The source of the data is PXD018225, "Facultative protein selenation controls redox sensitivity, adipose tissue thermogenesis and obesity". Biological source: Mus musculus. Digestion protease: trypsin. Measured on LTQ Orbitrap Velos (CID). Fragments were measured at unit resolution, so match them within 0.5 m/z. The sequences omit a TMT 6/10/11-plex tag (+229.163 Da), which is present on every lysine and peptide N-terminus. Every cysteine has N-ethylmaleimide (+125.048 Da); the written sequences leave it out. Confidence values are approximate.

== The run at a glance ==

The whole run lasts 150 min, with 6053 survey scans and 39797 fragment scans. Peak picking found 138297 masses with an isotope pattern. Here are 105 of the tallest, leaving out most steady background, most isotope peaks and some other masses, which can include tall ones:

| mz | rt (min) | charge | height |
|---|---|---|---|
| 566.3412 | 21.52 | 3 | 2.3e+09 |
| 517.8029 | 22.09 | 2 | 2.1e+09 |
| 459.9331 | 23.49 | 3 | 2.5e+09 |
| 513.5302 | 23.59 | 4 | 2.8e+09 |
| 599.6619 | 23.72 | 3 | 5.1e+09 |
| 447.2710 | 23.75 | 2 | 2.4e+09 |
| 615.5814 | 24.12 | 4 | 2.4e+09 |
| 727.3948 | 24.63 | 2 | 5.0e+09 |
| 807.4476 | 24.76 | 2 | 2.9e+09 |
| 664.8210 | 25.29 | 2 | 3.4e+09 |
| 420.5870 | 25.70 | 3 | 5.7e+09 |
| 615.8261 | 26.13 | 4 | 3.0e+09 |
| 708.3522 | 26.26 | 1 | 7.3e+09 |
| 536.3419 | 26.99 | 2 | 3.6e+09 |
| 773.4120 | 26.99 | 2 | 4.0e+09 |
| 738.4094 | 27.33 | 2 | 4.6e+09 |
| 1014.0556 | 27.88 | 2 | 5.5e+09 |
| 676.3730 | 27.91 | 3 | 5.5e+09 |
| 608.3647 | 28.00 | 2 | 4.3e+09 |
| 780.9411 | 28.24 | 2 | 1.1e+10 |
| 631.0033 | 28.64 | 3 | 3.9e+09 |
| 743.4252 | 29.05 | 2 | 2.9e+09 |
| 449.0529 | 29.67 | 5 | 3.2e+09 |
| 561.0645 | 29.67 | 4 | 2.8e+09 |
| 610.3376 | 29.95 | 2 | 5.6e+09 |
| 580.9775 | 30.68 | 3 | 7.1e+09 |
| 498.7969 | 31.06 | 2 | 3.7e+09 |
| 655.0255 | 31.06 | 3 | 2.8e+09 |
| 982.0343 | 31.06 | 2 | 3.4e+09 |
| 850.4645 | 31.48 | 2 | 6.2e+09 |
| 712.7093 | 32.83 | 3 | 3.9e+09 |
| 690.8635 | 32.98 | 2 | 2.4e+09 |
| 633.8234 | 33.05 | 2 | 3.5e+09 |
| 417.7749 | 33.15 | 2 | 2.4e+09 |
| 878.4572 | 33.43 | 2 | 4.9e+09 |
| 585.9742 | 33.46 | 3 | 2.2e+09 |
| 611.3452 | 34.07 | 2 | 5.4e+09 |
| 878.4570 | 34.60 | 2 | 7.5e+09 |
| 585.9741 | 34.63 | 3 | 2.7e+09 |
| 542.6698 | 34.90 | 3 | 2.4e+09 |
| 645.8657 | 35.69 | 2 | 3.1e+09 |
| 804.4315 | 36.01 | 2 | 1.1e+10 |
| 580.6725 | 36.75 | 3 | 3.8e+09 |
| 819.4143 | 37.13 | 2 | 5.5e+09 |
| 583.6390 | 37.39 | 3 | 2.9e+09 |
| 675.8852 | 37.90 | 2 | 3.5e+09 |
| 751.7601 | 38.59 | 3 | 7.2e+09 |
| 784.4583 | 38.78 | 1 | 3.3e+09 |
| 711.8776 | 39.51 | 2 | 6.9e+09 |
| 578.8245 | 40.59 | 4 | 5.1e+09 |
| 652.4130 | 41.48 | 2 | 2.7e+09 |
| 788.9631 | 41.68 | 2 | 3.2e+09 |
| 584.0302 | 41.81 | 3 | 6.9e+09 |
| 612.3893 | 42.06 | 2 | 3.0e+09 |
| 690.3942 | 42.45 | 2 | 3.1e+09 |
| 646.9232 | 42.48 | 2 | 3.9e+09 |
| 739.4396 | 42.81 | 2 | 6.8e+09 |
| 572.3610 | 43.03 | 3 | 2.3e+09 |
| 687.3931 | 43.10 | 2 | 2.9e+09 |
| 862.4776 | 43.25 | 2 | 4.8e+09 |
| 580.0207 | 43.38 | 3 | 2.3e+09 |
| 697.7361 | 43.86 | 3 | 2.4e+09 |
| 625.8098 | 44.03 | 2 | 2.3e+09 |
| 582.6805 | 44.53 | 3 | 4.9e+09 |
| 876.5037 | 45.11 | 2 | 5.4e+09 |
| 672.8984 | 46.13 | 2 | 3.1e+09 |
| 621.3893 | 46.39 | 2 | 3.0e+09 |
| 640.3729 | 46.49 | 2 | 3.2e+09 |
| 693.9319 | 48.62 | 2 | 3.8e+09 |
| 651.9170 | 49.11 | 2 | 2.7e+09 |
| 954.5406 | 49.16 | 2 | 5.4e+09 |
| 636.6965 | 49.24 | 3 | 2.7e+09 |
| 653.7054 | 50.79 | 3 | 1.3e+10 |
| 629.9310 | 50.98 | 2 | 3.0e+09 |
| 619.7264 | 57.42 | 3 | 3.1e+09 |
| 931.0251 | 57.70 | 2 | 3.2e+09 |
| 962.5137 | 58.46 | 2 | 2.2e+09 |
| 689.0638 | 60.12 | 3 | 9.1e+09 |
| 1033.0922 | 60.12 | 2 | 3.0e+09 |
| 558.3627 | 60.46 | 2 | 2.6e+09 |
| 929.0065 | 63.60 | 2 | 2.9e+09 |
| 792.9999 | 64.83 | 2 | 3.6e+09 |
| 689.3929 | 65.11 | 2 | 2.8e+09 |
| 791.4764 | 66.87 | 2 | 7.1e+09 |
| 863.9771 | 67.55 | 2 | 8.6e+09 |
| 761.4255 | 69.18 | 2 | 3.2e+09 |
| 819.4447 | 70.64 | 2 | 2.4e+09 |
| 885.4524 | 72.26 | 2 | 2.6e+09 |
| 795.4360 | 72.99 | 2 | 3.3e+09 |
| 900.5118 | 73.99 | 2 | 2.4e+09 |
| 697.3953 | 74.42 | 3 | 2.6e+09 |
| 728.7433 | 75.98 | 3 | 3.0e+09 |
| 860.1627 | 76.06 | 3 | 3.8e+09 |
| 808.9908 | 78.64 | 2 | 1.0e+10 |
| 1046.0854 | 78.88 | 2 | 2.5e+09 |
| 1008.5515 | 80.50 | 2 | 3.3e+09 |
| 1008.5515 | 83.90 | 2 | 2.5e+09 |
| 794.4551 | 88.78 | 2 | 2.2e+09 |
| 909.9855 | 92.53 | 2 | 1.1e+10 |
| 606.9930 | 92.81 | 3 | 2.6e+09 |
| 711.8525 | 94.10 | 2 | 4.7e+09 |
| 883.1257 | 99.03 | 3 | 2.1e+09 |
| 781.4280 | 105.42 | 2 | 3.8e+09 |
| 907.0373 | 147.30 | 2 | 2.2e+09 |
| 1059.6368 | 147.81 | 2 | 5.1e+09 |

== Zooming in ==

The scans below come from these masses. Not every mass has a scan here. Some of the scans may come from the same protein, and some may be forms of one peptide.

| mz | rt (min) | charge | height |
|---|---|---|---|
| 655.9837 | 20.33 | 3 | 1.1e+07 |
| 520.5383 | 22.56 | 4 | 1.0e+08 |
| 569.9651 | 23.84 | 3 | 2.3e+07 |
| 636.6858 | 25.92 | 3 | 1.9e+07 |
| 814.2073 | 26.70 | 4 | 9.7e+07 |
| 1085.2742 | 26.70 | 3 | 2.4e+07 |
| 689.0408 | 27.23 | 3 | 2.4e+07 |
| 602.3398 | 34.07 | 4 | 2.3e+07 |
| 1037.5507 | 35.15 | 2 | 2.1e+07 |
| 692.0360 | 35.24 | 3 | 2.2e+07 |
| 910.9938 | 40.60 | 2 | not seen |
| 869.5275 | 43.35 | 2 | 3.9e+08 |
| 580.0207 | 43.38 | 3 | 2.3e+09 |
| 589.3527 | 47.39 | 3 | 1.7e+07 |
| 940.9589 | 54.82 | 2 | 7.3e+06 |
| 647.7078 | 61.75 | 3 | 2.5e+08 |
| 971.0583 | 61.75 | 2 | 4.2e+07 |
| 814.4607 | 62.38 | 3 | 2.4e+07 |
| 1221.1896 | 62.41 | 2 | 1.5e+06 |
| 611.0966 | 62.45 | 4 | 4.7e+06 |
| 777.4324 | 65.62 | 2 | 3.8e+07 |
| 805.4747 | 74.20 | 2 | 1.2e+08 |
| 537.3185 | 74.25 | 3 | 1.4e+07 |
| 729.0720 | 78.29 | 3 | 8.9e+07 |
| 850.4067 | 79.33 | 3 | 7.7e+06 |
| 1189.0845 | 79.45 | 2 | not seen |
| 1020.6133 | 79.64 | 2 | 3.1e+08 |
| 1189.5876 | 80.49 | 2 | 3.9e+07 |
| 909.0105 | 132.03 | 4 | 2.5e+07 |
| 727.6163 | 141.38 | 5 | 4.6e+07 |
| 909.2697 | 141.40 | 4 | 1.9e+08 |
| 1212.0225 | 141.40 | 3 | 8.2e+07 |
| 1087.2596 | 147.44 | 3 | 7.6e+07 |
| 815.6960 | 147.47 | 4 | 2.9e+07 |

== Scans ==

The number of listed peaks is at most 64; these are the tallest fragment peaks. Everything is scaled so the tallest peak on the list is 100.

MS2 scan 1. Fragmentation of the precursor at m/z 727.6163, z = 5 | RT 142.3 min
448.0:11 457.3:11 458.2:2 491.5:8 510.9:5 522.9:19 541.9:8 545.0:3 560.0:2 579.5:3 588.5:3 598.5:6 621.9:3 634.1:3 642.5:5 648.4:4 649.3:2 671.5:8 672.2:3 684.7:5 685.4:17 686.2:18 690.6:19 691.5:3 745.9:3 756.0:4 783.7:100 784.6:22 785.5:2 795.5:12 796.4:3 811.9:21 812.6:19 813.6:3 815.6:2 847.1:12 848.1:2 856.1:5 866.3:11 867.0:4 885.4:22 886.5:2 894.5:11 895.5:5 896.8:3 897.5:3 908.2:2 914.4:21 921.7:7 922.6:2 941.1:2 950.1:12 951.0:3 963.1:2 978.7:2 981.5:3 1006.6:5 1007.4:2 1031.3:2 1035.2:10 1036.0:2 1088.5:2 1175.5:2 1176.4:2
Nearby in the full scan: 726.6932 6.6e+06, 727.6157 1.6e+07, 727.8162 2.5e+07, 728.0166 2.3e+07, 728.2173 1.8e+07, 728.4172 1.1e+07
Fragment matches:
* 545.0 = y6²⁺
* 783.7 = y11²⁺
* 811.9 = y12²⁺
* 648.4 = b4
* 795.5 = b5
* 894.5 = b6
* 448.0 = b6²⁺
* 981.5 = b7
* 491.5 = b7²⁺
* 847.1 = b13²⁺
* 457.3 = a3
* 685.4 = y16³⁺ or y9²⁺
* 649.3 = b4 13C
* 796.4 = b5 13C
* 895.5 = b6 13C
Putative IDs: {"VVGYFVSGCDPTIM(ox)GIGPVPAINGALKK picked at isotope +2": "85%", "VVGYFVSGCDP(ox)TIMGIGPVPAINGALKK picked at isotope +2": "5%"}
From: 3-ketoacyl-CoA thiolase, mitochondrial (Acaa2, Q8BWT1)

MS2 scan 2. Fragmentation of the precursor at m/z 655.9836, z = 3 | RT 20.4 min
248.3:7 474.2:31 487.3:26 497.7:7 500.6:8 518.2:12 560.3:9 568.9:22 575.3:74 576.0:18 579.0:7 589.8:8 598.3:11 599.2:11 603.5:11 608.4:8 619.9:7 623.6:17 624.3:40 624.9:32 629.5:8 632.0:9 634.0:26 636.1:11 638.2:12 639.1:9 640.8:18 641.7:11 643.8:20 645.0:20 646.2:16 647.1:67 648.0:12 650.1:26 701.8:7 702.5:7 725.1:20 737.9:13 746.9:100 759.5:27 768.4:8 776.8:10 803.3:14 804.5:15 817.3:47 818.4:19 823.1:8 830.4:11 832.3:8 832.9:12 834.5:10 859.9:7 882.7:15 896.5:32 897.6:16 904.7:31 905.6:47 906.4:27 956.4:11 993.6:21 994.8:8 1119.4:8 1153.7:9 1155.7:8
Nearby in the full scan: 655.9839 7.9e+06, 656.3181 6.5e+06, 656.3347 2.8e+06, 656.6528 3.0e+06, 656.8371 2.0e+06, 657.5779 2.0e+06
Fragment matches:
* 518.2 = y4
* 759.5 = y6
* 830.4 = y7
* 993.6 = y8
* 575.3 = y9²⁺
* 746.9 = y11²⁺
* 804.5 = y12²⁺
* 474.2 = b2
* 817.3 = b4
* 487.3 = b5²⁺
* 568.9 = b6²⁺
* 725.1 = b9²⁺
* 768.4 = b10²⁺
* 832.3 = b11²⁺
* 896.5 = b12²⁺
* 956.4 = b5-NH3
* 650.1 = precursor-H2O³⁺
* 818.4 = b4 13C
* 994.8 = y8 13C
Putative IDs: {"EDCDRYALQSQQR": "99%"}
From: 3-ketoacyl-CoA thiolase, mitochondrial (Acaa2, Q8BWT1)

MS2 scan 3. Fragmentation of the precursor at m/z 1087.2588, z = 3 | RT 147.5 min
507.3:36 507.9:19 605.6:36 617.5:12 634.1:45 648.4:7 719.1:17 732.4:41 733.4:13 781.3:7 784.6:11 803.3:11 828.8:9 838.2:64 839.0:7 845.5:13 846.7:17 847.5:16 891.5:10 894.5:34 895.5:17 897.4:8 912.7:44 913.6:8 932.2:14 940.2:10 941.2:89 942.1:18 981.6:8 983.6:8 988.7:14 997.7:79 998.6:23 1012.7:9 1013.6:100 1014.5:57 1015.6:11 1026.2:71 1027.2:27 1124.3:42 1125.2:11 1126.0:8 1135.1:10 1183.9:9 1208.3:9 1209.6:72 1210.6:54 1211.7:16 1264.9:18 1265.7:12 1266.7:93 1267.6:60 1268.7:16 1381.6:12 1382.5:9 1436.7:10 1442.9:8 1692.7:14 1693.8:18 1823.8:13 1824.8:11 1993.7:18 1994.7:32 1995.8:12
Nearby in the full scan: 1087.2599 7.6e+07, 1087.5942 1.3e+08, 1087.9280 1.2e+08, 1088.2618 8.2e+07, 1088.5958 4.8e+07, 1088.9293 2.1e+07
Fragment matches:
* 617.5 = y4
* 732.4 = y5
* 845.5 = y6
* 1013.6 = y8
* 507.3 = y8²⁺
* 1209.6 = y10
* 605.6 = y10²⁺
* 1266.7 = y11
* 1436.7 = y13
* 719.1 = y13²⁺
* 784.6 = y14²⁺
* 891.5 = y16²⁺
* 940.2 = y17²⁺
* 1183.9 = y21²⁺
* 648.4 = b4
* 894.5 = b6
* 981.6 = b7
* 1381.6 = b10
* 1692.7 = b13
* 846.7 = b13²⁺
* 1823.8 = b14
* 912.7 = b14²⁺
* 941.2 = b15²⁺
* 1026.2 = b17²⁺
* 1124.3 = b19²⁺
* 1208.3 = b21²⁺
* 1264.9 = b22²⁺
* 1442.9 = b26²⁺
* 838.2 = b13-H2O²⁺
* 634.1 = y11²⁺ or b9²⁺
* 988.7 = y18-H2O²⁺ or b16-H2O²⁺
* 997.7 = y18²⁺ or b16²⁺
* 733.4 = y5 13C
* 895.5 = b6 13C
* 1014.5 = y8 13C
* 1210.6 = y10 13C
* 1267.6 = y11 13C
* 1382.5 = b10 13C
* 1693.8 = b13 13C
* 1824.8 = b14 13C
Putative IDs: {"VVGYFVSGCDPTIMGIGPVPAIN(deam)GALK": "95%"}
From: 3-ketoacyl-CoA thiolase, mitochondrial (Acaa2, Q8BWT1)

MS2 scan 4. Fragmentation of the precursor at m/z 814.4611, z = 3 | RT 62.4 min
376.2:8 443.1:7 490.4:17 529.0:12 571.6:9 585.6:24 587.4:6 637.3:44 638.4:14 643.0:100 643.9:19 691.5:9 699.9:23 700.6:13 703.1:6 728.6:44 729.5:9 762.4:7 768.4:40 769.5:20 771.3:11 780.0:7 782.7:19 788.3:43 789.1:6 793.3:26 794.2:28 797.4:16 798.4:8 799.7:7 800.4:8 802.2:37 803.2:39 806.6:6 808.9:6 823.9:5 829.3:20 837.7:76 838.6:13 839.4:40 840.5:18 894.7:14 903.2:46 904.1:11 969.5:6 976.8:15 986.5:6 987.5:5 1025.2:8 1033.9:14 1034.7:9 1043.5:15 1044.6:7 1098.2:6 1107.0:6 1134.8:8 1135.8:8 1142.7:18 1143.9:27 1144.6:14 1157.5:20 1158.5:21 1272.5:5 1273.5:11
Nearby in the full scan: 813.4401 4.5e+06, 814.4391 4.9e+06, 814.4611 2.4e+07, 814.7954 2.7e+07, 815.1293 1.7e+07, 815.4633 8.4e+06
Fragment matches:
* 376.2 = y1
* 490.4 = y2
* 637.3 = y3
* 768.4 = y4
* 839.4 = y5
* 986.5 = y6
* 1043.5 = y7
* 1157.5 = y8
* 1272.5 = y9
* 587.4 = b1
* 529.0 = b6²⁺
* 585.6 = b7²⁺
* 643.0 = b8²⁺
* 699.9 = b9²⁺
* 728.6 = b10²⁺
* 802.2 = b11²⁺
* 837.7 = b12²⁺
* 903.2 = b13²⁺
* 976.8 = b14²⁺
* 1033.9 = b15²⁺
* 969.5 = y6-NH3
* 638.4 = y3 13C
* 769.5 = y4 13C
* 840.5 = y5 13C
* 1044.6 = y7 13C
Putative IDs: {"KLGQNGLDNGFAMFNK": "99%"}
From: Peroxisomal acyl-coenzyme A oxidase 3 (Acox3, Q9EPL9)

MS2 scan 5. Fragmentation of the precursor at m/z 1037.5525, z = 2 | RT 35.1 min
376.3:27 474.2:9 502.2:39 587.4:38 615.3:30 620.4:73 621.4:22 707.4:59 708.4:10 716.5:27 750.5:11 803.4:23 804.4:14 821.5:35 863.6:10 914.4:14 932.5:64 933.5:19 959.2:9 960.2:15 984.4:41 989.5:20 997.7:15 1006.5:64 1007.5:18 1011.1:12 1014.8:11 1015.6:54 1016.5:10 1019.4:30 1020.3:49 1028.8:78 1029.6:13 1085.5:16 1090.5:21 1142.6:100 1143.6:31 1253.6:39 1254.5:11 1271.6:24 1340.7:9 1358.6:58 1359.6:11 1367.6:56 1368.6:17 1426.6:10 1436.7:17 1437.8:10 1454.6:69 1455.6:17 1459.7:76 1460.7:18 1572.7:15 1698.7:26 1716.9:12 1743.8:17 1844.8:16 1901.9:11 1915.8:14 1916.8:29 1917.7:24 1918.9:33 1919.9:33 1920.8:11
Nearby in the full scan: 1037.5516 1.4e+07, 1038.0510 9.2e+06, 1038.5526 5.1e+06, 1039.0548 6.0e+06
Fragment matches:
* 376.3 = y1
* 620.4 = y3
* 707.4 = y4
* 821.5 = y5
* 984.4 = y6
* 1085.5 = y7
* 1142.6 = y8
* 1271.6 = y9
* 1358.6 = y10
* 1459.7 = y11
* 1572.7 = y12
* 1743.8 = y14
* 502.2 = b3
* 615.3 = b4
* 716.5 = b5
* 803.4 = b6
* 932.5 = b7
* 989.5 = b8
* 1090.5 = b9
* 1253.6 = b10
* 1367.6 = b11
* 1454.6 = b12
* 1698.7 = b14
* 1340.7 = y10-H2O
* 863.6 = y14-H2O²⁺
* 914.4 = b7-H2O
* 1436.7 = b12-H2O
* 474.2 = a3
* 1426.6 = a12
* 1028.8 = precursor-H2O²⁺
* 621.4 = y3 13C
* 708.4 = y4 13C
* 933.5 = b7 13C
* 1143.6 = y8 13C
* 1254.5 = b10 13C
* 1359.6 = y10 13C
* 1368.6 = b11 13C
* 1437.8 = b12-H2O 13C
* 1455.6 = b12 13C
* 1460.7 = y11 13C
Putative IDs: {"TGNITSEGTYNSPFK": "99%"}
From: Peroxisomal acyl-coenzyme A oxidase 3 (Acox3, Q9EPL9)

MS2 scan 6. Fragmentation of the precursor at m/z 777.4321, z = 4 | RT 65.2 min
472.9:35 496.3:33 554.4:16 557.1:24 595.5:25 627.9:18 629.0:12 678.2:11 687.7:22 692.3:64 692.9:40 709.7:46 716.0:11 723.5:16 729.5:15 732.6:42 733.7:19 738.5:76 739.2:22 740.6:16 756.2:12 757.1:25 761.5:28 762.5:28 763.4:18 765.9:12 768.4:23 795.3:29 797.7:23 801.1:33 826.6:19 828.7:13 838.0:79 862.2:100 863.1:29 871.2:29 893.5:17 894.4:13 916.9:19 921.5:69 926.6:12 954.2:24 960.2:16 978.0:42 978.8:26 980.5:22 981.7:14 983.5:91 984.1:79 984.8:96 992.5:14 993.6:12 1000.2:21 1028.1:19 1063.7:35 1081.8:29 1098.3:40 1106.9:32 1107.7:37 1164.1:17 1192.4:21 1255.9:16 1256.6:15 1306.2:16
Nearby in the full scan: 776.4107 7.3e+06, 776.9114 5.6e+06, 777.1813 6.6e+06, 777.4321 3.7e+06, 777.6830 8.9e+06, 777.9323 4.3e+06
Fragment matches:
* 496.3 = y4
* 595.5 = y5
* 723.5 = y6
* 893.5 = y8
* 980.5 = y9
* 862.2 = y16²⁺
* 1000.2 = y18²⁺
* 1081.8 = y19²⁺
* 921.5 = y22³⁺
* 472.9 = b4²⁺
* 1107.7 = b5
* 554.4 = b5²⁺
* 627.9 = b6²⁺
* 692.3 = b7²⁺
* 757.1 = b8²⁺
* 992.5 = b12²⁺
* 1028.1 = b13²⁺
* 1063.7 = b14²⁺
* 709.7 = b14³⁺
* 1106.9 = b15²⁺
* 738.5 = b15³⁺
* 1164.1 = b16²⁺
* 1192.4 = b17²⁺
* 795.3 = b17³⁺
* 1256.6 = b18²⁺
* 838.0 = b18³⁺
* 978.0 = b22³⁺
* 1098.3 = b15-H2O²⁺
* 797.7 = y15²⁺ or b3-H2O
* 926.6 = y17²⁺ or b4-H2O
Putative IDs: {"DKLEYFEERPFAAASIGQVHLAR picked at isotope +1": "99%"}
From: Atypical kinase COQ8A, mitochondrial (Coq8a, Q60936)

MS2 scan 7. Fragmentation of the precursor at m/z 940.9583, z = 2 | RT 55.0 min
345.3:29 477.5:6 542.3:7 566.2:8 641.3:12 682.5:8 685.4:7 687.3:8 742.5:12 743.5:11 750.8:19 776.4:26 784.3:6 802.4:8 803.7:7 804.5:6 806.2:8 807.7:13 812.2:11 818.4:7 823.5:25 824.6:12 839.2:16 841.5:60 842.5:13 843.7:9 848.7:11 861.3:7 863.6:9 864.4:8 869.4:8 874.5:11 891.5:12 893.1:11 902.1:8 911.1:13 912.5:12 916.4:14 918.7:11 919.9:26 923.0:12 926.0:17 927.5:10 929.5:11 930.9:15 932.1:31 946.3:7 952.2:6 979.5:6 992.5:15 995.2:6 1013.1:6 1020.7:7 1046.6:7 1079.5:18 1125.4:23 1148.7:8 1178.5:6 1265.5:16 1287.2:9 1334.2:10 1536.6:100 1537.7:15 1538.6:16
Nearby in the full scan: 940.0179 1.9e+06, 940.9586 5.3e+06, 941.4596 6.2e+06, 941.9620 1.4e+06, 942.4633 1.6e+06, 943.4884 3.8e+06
Fragment matches:
* 687.3 = y6
* 992.5 = y9
* 1079.5 = y10
* 1178.5 = y11
* 1265.5 = y12
* 1536.6 = y15
* 345.3 = b1
* 802.4 = b6
* 946.3 = b8
* 685.4 = b5-H2O
* 784.3 = b6-H2O
* 861.3 = a7
* 932.1 = precursor-H2O²⁺
* 1537.7 = y15 13C
Putative IDs: {"DPSSSVSGTFGCLGGR": "90%"}
From: Netrin receptor UNC5B (Unc5b, Q8K1S3)

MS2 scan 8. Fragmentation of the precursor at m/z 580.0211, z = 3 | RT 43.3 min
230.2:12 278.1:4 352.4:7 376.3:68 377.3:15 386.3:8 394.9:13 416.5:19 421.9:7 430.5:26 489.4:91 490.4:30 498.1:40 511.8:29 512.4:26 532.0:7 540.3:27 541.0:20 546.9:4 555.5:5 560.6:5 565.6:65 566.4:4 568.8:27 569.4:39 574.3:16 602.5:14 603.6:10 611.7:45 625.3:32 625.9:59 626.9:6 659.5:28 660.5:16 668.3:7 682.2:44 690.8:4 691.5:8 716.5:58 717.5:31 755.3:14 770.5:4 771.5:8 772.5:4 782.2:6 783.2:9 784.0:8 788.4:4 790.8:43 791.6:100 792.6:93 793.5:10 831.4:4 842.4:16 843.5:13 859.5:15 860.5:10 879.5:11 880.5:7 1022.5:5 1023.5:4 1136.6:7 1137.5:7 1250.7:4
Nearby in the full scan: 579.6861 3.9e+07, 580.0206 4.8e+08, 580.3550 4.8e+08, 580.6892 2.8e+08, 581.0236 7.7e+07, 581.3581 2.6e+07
Fragment matches:
* 376.3 = y1
* 489.4 = y2
* 602.5 = y3
* 659.5 = y4
* 716.5 = y5
* 879.5 = y6
* 386.3 = b1
* 788.4 = b5
* 394.9 = b5²⁺
* 859.5 = b6
* 430.5 = b6²⁺
* 1022.5 = b7
* 511.8 = b7²⁺
* 540.3 = b8²⁺
* 1136.6 = b9
* 568.8 = b9²⁺
* 625.3 = b10²⁺
* 682.2 = b11²⁺
* 770.5 = b5-H2O
* 771.5 = b5-NH3
* 574.3 = precursor-H2O³⁺
* 377.3 = y1 13C
* 490.4 = y2 13C
* 660.5 = y4 13C
* 717.5 = y5 13C
* 772.5 = b5-NH3 13C
* 860.5 = b6 13C
* 880.5 = y6 13C
Putative IDs: {"RTPFGAYGGLLK": "99%"}
From: 3-ketoacyl-CoA thiolase, mitochondrial (Acaa2, Q8BWT1)

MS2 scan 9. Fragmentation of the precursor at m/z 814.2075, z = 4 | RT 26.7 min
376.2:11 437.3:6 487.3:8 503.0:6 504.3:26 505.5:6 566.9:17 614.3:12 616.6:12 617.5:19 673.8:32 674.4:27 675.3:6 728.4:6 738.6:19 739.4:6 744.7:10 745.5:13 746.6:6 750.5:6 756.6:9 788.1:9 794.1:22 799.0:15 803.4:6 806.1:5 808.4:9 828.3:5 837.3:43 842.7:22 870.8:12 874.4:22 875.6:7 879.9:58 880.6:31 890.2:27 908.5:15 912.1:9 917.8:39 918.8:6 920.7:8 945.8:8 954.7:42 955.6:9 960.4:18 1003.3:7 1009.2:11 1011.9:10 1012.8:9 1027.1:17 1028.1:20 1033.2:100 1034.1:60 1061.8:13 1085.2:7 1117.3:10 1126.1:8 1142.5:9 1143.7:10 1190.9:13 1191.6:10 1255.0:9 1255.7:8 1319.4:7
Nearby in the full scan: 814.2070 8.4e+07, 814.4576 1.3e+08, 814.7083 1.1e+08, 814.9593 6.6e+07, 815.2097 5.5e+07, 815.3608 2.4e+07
Fragment matches:
* 376.2 = y1
* 504.3 = y2
* 617.5 = y3
* 745.5 = y4
* 874.4 = y5
* 890.2 = y13²⁺
* 954.7 = y14²⁺
* 1011.9 = y15²⁺
* 1061.8 = y16²⁺
* 1191.6 = y18²⁺
* 828.3 = y19³⁺
* 437.3 = b4²⁺
* 503.0 = b5²⁺
* 566.9 = b6²⁺
* 673.8 = b8²⁺
* 738.6 = b9²⁺
* 842.7 = b11²⁺
* 920.7 = b12²⁺
* 614.3 = b12³⁺
* 1033.2 = b14²⁺
* 756.6 = b16³⁺
* 1255.0 = b18²⁺
* 837.3 = b18³⁺
* 1319.4 = b19²⁺
* 879.9 = b19³⁺
* 917.8 = b20³⁺
* 487.3 = y2-NH3
* 728.4 = y4-NH3
* 1003.3 = y15-H2O²⁺
* 616.6 = b7²⁺ or a2
* 746.6 = y4 13C
Putative IDs: {"GKQTMQVDEHARPQTTLEQLQK": "99%"}
From: 3-ketoacyl-CoA thiolase, mitochondrial (Acaa2, Q8BWT1)

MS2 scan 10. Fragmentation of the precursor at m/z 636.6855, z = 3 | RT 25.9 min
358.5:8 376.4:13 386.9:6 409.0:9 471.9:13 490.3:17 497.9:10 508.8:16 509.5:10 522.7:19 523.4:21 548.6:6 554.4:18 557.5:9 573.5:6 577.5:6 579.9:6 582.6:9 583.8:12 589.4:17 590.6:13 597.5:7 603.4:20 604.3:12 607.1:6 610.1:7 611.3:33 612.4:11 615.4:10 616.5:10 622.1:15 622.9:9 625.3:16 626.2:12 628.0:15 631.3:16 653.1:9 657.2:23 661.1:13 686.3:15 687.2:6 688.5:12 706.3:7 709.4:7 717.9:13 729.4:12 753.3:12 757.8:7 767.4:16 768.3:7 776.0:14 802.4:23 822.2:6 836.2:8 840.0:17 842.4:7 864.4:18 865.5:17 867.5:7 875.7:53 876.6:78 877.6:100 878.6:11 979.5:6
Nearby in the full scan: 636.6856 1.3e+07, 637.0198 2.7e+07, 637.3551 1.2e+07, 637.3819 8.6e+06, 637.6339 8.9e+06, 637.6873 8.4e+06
Fragment matches:
* 376.4 = y1
* 767.4 = y3
* 864.4 = y4
* 597.5 = y6²⁺
* 358.5 = b2²⁺
* 409.0 = b3²⁺
* 522.7 = b4²⁺
* 768.3 = y3 13C
Putative IDs: {"KQTCPYCK": "90%"}
From: E3 ubiquitin ligase Rnf121 (Rnf121, Q8R1Z9)

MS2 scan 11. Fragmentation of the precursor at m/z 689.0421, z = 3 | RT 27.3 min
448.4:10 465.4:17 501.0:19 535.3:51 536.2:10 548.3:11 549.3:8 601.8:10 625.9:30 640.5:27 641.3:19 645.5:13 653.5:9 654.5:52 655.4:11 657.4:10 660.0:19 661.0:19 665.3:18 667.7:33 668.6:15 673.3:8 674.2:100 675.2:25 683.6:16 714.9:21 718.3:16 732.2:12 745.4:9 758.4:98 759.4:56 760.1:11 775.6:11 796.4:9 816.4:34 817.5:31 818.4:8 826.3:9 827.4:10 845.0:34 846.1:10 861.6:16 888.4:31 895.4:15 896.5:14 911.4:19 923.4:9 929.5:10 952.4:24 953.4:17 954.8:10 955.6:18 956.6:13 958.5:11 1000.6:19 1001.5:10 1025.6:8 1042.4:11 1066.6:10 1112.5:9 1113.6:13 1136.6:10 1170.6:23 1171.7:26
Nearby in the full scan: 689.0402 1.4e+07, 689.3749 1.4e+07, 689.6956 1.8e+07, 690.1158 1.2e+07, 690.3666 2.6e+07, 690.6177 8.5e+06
Fragment matches:
* 758.4 = y8
* 895.4 = y9
* 952.4 = y10
* 1136.6 = y12
* 661.0 = y14²⁺
* 718.3 = y16²⁺
* 745.4 = b6
* 929.5 = b8
* 1000.6 = b9
* 1113.6 = b10
* 1170.6 = b11
* 654.5 = b12²⁺
* 888.4 = b18²⁺
* 548.3 = y6 or b10-H2O²⁺
* 816.4 = b7 or b16²⁺
* 759.4 = y8 13C
* 953.4 = y10 13C
* 1001.5 = b9 13C
Putative IDs: {"TNVSGGAIALGHPLGGSGS(fo)R": "60%", "TNVSGGAIALGHPLGGS(fo)GSR": "25%", "something else": "15%"}
From: 3-ketoacyl-CoA thiolase, mitochondrial (Acaa2, Q8BWT1)

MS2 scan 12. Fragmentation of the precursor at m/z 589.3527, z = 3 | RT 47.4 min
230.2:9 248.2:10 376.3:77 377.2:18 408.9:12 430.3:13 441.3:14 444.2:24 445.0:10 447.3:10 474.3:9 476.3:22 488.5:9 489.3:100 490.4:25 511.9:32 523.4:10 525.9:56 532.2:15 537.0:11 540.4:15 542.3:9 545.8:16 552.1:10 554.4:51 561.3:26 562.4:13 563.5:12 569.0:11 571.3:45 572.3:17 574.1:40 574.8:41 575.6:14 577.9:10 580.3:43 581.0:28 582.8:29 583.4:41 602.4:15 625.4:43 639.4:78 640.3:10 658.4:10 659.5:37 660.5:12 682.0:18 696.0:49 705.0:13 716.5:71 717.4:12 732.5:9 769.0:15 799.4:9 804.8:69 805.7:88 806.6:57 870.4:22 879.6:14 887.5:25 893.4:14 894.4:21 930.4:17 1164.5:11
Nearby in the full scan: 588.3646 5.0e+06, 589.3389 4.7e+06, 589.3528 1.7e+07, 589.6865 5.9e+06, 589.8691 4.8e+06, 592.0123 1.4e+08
Compared with scan 8, this peptide measures about 27.99 Da heavier. The peaks in common include that scan's y1, y2, y3, y4, y5 and y6. Shifted by that mass, divided by the ion's charge: scan 8's b5²⁺ to 408.9, b6 to 887.5, b6²⁺ to 444.2, b7²⁺ to 525.9, b8²⁺ to 554.4.
Fragment matches:
* 376.3 = y1
* 489.3 = y2
* 602.4 = y3
* 659.5 = y4
* 716.5 = y5
* 879.6 = y6
* 577.9 = y9²⁺
* 408.9 = b5²⁺
* 887.5 = b6
* 444.2 = b6²⁺
* 525.9 = b7²⁺
* 554.4 = b8²⁺
* 1164.5 = b9
* 582.8 = b9²⁺
* 639.4 = b10²⁺
* 696.0 = b11²⁺
* 799.4 = b5-NH3
* 377.2 = y1 13C
* 490.4 = y2 13C
* 660.5 = y4 13C
* 717.4 = y5 13C
Putative IDs: {"RT(fo)PFGAYGGLLK": "80%", "something else": "20%"}
From: 3-ketoacyl-CoA thiolase, mitochondrial (Acaa2, Q8BWT1), if the peptide is right

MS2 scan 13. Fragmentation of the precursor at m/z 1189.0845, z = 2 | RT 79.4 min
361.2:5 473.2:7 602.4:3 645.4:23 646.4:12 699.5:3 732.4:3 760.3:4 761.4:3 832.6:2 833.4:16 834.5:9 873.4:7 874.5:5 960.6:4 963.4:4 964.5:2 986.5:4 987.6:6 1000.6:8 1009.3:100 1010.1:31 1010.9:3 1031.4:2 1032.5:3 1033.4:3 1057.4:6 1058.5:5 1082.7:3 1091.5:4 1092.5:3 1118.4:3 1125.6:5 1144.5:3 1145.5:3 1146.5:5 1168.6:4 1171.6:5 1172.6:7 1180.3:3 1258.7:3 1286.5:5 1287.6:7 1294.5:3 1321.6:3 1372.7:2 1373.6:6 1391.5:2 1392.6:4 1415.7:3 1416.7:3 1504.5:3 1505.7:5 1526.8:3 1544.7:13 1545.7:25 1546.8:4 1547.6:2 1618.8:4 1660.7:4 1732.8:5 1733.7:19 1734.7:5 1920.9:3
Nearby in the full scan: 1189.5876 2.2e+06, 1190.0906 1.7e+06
Fragment matches:
* 645.4 = y6
* 760.3 = y7
* 873.4 = y8
* 986.5 = y9
* 1057.4 = y10
* 1286.5 = y12
* 1415.7 = y13
* 1544.7 = y14
* 960.6 = y17²⁺
* 1009.3 = y18²⁺
* 361.2 = b1
* 833.4 = b5
* 1091.5 = b7
* 1391.5 = b10
* 1504.5 = b11
* 1732.8 = b13
* 1168.6 = y11-NH3
* 1526.8 = y14-H2O
* 1373.6 = b10-H2O
* 646.4 = y6 13C
* 834.5 = b5 13C
* 874.5 = y8 13C
* 1416.7 = y13 13C
Putative IDs: {"MPPYDEETQAIIDAAQEAR": "99%"}
From: Glucosidase 2 subunit beta (Prkcsh, O08795)

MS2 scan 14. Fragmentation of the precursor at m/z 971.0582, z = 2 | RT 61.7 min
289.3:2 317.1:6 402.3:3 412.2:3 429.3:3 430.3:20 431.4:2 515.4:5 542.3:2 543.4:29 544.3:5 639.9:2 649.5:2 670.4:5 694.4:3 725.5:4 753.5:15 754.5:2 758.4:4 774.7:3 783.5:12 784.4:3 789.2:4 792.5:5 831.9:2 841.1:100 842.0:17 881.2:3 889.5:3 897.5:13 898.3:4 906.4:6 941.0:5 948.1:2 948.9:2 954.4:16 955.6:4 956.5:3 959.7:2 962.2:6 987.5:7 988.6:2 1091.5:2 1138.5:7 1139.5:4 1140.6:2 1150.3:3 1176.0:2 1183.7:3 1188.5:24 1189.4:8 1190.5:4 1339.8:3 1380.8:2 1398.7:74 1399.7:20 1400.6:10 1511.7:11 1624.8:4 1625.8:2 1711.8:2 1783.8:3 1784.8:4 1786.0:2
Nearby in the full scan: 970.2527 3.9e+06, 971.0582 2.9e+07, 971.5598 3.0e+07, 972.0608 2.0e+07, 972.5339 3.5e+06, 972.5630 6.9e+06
Fragment matches:
* 758.4 = y6
* 429.3 = y7²⁺
* 954.4 = y8
* 1091.5 = y9
* 1188.5 = y10
* 1398.7 = y12
* 1511.7 = y13
* 1624.8 = y14
* 317.1 = b1
* 430.3 = b2
* 543.4 = b3
* 753.5 = b5
* 987.5 = b7
* 1183.7 = b9
* 1339.8 = b10
* 670.4 = b10²⁺
* 783.5 = b12²⁺
* 841.1 = b13²⁺
* 897.5 = b14²⁺
* 1380.8 = y12-H2O
* 412.2 = b2-H2O
* 289.3 = a1
* 402.3 = a2
* 515.4 = a3
* 725.5 = a5
* 431.4 = b2 13C
* 544.3 = b3 13C
* 754.5 = b5 13C
* 988.6 = b7 13C
* 1189.4 = y10 13C
* 1399.7 = y12 13C
* 1625.8 = y14 13C
Putative IDs: {"SIIPLPHPVRPEDIE": "99%"}
From: N-alpha-acetyltransferase 20 (Naa20, P61600)

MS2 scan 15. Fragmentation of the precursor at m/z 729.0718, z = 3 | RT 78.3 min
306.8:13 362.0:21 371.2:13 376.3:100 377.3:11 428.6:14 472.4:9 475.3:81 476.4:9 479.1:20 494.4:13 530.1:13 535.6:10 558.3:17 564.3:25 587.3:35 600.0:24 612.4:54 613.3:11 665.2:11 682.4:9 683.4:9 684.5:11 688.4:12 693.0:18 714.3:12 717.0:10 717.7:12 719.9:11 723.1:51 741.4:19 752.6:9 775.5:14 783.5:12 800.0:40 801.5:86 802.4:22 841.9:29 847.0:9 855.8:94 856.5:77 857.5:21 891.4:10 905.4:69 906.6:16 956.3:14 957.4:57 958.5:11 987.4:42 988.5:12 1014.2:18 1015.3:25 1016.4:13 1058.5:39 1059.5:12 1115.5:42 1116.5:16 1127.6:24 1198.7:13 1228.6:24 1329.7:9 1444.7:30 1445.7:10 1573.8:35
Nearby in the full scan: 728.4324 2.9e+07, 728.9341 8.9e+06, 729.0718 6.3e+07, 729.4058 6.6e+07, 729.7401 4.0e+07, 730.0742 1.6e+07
Fragment matches:
* 376.3 = y1
* 475.3 = y2
* 612.4 = y3
* 306.8 = y3²⁺
* 741.4 = y4
* 957.4 = y6
* 1127.6 = y8
* 564.3 = y8²⁺
* 1198.7 = y9
* 600.0 = y9²⁺
* 693.0 = y10²⁺
* 800.0 = y12²⁺
* 472.4 = b2
* 587.3 = b3
* 688.4 = b4
* 801.5 = b5
* 987.4 = b6
* 1058.5 = b7
* 530.1 = b7²⁺
* 1115.5 = b8
* 558.3 = b8²⁺
* 1228.6 = b9
* 1329.7 = b10
* 665.2 = b10²⁺
* 1444.7 = b11
* 1573.8 = b12
* 855.8 = b13²⁺
* 905.4 = b14²⁺
* 847.0 = b13-H2O²⁺
* 377.3 = y1 13C
* 476.4 = y2 13C
* 613.3 = y3 13C
* 802.4 = b5 13C
* 958.5 = y6 13C
* 988.5 = b6 13C
* 1059.5 = b7 13C
* 1116.5 = b8 13C
* 1445.7 = b11 13C
Putative IDs: {"LEDTLWAGLTDQ(deam)HVK": "99%"}
From: 3-ketoacyl-CoA thiolase, mitochondrial (Acaa2, Q8BWT1)

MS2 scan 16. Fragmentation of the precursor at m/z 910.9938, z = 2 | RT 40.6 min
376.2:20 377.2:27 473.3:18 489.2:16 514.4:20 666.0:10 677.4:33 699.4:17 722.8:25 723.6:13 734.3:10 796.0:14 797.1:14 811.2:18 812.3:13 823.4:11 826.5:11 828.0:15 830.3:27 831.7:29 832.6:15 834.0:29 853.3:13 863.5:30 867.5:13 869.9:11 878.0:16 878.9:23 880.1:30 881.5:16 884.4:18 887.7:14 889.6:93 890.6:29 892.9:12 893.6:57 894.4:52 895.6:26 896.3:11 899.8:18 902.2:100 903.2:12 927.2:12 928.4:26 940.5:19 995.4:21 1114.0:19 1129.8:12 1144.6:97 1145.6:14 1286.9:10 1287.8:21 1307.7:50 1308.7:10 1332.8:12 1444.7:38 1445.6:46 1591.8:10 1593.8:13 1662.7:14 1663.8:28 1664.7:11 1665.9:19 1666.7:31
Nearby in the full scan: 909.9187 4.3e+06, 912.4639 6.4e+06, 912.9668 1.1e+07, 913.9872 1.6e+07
Fragment matches:
* 376.2 = y1
* 489.2 = y2
* 826.5 = y5
* 940.5 = y6
* 1144.6 = y8
* 1307.7 = y9
* 1444.7 = y10
* 722.8 = y10²⁺
* 377.2 = b1
* 677.4 = b3
* 734.3 = b4
* 881.5 = b5
* 995.4 = b6
* 1445.6 = b10
* 863.5 = b5-H2O
* 902.2 = precursor-H2O²⁺
* 1145.6 = y8 13C
* 1308.7 = y9 13C
Putative IDs: {"FHYGFNSSYLK": "99%"}
From: Epoxide hydrolase 1 (Ephx1, Q9D379)

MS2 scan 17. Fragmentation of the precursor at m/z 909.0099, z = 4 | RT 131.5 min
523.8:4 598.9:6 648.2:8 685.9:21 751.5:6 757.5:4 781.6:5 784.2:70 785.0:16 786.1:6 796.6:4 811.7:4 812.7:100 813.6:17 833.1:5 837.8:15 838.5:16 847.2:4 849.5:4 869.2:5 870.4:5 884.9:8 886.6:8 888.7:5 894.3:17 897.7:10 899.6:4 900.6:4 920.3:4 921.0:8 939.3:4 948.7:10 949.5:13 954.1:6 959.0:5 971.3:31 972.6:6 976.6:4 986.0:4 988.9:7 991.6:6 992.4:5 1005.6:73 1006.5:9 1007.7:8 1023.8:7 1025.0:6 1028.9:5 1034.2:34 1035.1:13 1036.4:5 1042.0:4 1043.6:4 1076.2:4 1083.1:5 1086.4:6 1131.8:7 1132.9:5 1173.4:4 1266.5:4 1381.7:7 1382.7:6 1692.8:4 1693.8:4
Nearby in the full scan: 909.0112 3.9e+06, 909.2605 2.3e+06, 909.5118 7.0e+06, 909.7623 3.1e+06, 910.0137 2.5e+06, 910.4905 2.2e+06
Relative to scan 3, this peptide measures about 373.26 Da heavier. Shared peaks include that scan's b4, b6, b10 and b13. Moved by the same mass, divided by the ion's charge: that scan's y14²⁺ to 971.3 (y15²⁺ here).
Fragment matches:
* 685.9 = y9²⁺
* 784.2 = y11²⁺
* 812.7 = y12²⁺
* 897.7 = y14²⁺
* 971.3 = y15²⁺
* 648.2 = b4
* 894.3 = b6
* 1266.5 = b9
* 1381.7 = b10
* 1692.8 = b13
* 920.3 = b14²⁺
* 948.7 = b15²⁺
* 1005.6 = b16²⁺
* 1034.2 = b17²⁺
* 1382.7 = b10 13C
* 1693.8 = b13 13C
Putative IDs: {"VVGYFVSGCDPTIM(ox)GIGPVPAIN(deam)GALKK": "70%", "something else": "30%"}
From: 3-ketoacyl-CoA thiolase, mitochondrial (Acaa2, Q8BWT1), if the peptide is right

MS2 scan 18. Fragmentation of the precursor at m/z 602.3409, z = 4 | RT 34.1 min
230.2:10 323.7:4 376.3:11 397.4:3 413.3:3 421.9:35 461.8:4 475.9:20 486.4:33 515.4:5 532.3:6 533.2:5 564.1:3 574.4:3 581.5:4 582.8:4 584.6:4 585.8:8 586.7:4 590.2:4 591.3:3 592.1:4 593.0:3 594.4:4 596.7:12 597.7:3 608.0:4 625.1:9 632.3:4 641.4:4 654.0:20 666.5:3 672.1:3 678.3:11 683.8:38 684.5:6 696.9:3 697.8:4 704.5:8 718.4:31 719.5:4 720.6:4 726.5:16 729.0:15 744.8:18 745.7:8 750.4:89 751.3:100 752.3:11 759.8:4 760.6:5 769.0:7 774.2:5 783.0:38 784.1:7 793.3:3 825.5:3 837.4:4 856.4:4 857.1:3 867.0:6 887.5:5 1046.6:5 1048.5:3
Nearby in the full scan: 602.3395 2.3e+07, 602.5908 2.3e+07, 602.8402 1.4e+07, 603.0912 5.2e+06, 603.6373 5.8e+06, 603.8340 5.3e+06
Fragment matches:
* 376.3 = y1
* 421.9 = y4²⁺
* 608.0 = y7²⁺
* 729.0 = y9²⁺
* 867.0 = y11²⁺
* 475.9 = b4²⁺
* 596.7 = b6²⁺
* 654.0 = b7²⁺
* 718.4 = b8²⁺
* 783.0 = b9²⁺
* 515.4 = y2-NH3
* 678.3 = y3-NH3
* 1046.6 = b5-NH3
* 486.4 = y9³⁺ or y5²⁺
Putative IDs: {"SKFELENEEFYRK": "99%"}
From: Carbohydrate sulfotransferase 12 (Chst12, Q99LL3)

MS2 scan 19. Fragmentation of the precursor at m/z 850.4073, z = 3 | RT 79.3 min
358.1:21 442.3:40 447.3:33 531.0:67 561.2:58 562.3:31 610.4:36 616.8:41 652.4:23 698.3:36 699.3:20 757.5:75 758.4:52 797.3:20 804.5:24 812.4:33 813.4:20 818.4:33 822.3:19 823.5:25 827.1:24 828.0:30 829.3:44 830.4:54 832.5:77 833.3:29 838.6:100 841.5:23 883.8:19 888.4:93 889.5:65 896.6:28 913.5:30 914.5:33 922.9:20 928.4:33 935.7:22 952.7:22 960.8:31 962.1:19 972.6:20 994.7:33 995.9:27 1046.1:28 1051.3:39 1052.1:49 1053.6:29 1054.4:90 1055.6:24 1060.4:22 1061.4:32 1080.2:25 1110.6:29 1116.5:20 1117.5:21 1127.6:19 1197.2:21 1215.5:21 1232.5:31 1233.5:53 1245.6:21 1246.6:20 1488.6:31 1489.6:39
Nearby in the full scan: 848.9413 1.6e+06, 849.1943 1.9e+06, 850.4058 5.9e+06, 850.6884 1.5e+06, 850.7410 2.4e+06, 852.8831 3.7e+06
Fragment matches: none made
Putative IDs: unidentified

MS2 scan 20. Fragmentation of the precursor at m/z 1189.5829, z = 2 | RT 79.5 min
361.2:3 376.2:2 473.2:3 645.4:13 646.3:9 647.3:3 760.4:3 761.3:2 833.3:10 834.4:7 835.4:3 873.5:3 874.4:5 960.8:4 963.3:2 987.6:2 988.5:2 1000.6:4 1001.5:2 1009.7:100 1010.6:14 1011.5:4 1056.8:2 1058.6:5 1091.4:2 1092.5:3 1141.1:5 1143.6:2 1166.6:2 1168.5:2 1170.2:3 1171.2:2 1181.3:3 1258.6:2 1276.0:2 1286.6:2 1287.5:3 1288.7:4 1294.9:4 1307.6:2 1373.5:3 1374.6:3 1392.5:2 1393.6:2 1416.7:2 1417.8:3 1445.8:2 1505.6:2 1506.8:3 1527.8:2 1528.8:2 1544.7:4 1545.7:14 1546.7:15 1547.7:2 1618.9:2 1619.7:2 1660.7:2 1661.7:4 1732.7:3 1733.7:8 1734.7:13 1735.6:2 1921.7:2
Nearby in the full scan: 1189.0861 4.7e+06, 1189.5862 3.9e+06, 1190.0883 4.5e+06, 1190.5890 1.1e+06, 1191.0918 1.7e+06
Fragment matches:
* 645.4 = y6
* 760.4 = y7
* 873.5 = y8
* 1287.5 = y12
* 1416.7 = y13
* 1545.7 = y14
* 960.8 = y17²⁺
* 1009.7 = y18²⁺
* 361.2 = b1
* 833.3 = b5
* 1091.4 = b7
* 1392.5 = b10
* 1505.6 = b11
* 1618.9 = b12
* 1733.7 = b13
* 1168.5 = y11-H2O
* 1527.8 = y14-H2O
* 1374.6 = b10-H2O
* 761.3 = y7 13C
* 834.4 = b5 13C
* 1393.6 = b10 13C
* 1546.7 = y14 13C
* 1619.7 = b12 13C
Putative IDs: {"MPPYDEETQ(deam)AIIDAAQEAR": "30%", "MPPYDEETQAIIDAAQ(deam)EAR": "15%", "something else": "55%"}
From: Glucosidase 2 subunit beta (Prkcsh, O08795), if the peptide is right

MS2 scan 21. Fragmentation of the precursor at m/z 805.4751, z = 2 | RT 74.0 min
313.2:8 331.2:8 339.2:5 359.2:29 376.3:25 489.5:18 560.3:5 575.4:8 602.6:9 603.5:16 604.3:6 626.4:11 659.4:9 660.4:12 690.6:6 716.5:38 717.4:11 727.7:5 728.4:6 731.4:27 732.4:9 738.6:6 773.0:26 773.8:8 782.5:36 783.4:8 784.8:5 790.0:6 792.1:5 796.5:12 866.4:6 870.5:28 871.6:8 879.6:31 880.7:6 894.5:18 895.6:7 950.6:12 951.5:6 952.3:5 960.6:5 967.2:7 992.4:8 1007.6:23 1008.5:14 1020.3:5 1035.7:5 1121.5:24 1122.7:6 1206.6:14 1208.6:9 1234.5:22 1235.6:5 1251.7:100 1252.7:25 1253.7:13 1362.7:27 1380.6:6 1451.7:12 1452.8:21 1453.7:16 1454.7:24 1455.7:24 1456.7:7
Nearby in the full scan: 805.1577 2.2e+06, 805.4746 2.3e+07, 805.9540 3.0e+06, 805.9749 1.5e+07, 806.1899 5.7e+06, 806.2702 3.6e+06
Against scan 8, the neutral mass is about 128.11 Da lighter. Shared peaks include scan 8's y1, y2, y3, y4, y5 and y6. Shifted by that mass: that scan's b5 to 660.4 (b4 here), b6 to 731.4 (b5 here), b7 to 894.5 (b6 here), b9 to 1008.5 (b8 here).
Fragment matches:
* 376.3 = y1
* 489.5 = y2
* 602.6 = y3
* 659.4 = y4
* 716.5 = y5
* 879.6 = y6
* 950.6 = y7
* 1007.6 = y8
* 1251.7 = y10
* 626.4 = y10²⁺
* 359.2 = b1
* 603.5 = b3
* 660.4 = b4
* 731.4 = b5
* 894.5 = b6
* 951.5 = b7
* 1008.5 = b8
* 1121.5 = b9
* 1234.5 = b10
* 331.2 = a1
* 575.4 = a3
* 866.4 = a6
* 796.5 = precursor-H2O²⁺
* 604.3 = b3 13C
* 717.4 = y5 13C
* 732.4 = b5 13C
* 880.7 = y6 13C
* 895.6 = b6 13C
* 1235.6 = b10 13C
* 1252.7 = y10 13C
Putative IDs: {"T(fo)PFGAYGGLLK": "90%"}
From: 3-ketoacyl-CoA thiolase, mitochondrial (Acaa2, Q8BWT1)

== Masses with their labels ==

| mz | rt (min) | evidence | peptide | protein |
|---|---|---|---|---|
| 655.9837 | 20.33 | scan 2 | EDCDRYALQSQQR | Acaa2 |
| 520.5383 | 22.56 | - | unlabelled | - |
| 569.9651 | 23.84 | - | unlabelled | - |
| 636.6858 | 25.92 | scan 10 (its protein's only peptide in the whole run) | KQTCPYCK | Rnf121 (rests on one peptide) |
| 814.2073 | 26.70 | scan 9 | GKQTMQVDEHARPQTTLEQLQK | Acaa2 |
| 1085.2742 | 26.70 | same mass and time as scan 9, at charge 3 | GKQTMQVDEHARPQTTLEQLQK | Acaa2 |
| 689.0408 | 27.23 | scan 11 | TNVSGGAIALGHPLGGSGS(fo)R (site uncertain) | Acaa2 |
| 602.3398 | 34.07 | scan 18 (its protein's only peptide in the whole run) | SKFELENEEFYRK | Chst12 (rests on one peptide) |
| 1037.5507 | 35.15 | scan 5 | TGNITSEGTYNSPFK | Acox3 |
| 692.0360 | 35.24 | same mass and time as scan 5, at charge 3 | TGNITSEGTYNSPFK | Acox3 |
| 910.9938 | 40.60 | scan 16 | FHYGFNSSYLK | Ephx1 |
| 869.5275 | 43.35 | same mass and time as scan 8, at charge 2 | RTPFGAYGGLLK | Acaa2 |
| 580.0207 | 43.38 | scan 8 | RTPFGAYGGLLK | Acaa2 |
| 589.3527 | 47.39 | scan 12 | RT(fo)PFGAYGGLLK (uncertain) | Acaa2, if the peptide is right |
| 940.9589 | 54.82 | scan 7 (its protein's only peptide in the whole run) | DPSSSVSGTFGCLGGR | Unc5b (rests on one peptide) |
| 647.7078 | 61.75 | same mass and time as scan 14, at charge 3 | SIIPLPHPVRPEDIE | Naa20 |
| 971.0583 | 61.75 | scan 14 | SIIPLPHPVRPEDIE | Naa20 |
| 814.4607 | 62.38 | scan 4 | KLGQNGLDNGFAMFNK | Acox3 |
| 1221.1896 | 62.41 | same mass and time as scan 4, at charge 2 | KLGQNGLDNGFAMFNK | Acox3 |
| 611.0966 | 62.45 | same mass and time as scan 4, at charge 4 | KLGQNGLDNGFAMFNK | Acox3 |
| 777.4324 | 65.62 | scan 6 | DKLEYFEERPFAAASIGQVHLAR picked at isotope +1 | Coq8a |
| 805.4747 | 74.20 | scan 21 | T(fo)PFGAYGGLLK | Acaa2 |
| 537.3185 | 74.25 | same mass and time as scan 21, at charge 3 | T(fo)PFGAYGGLLK | Acaa2 |
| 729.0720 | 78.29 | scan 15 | LEDTLWAGLTDQ(deam)HVK | Acaa2 |
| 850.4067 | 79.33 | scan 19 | unlabelled | - |
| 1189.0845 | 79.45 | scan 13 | MPPYDEETQAIIDAAQEAR | Prkcsh |
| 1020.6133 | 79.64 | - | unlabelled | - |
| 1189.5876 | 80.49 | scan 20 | MPPYDEETQ(deam)AIIDAAQEAR (only a guess) | Prkcsh, if the peptide is right |
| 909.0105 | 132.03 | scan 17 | VVGYFVSGCDPTIM(ox)GIGPVPAIN(deam)GALKK (uncertain) | Acaa2, if the peptide is right |
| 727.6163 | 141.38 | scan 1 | VVGYFVSGCDPTIM(ox)GIGPVPAINGALKK picked at isotope +2 (site uncertain) | Acaa2 |
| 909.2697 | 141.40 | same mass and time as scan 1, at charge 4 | VVGYFVSGCDPTIM(ox)GIGPVPAINGALKK picked at isotope +2 (site uncertain) | Acaa2 |
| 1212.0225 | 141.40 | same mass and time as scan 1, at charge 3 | VVGYFVSGCDPTIM(ox)GIGPVPAINGALKK picked at isotope +2 (site uncertain) | Acaa2 |
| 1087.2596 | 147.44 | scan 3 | VVGYFVSGCDPTIMGIGPVPAIN(deam)GALK | Acaa2 |
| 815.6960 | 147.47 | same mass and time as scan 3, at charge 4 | VVGYFVSGCDPTIMGIGPVPAIN(deam)GALK | Acaa2 |

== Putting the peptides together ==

- Scans 1, 2, 3, 8, 9, 11, 15 and 21: 8 peptides of 3-ketoacyl-CoA thiolase, mitochondrial (Acaa2, Q8BWT1). These scans cover residues 14-25, 144-158, 177-189, 213-234, 279-306 and 341-360 of its 397 residues. Scans 12 and 17 may belong here too.
- Scans 4 and 5: 2 peptides of Peroxisomal acyl-coenzyme A oxidase 3 (Acox3, Q9EPL9). These scans cover residues 250-265 and 277-291 of its 700 residues.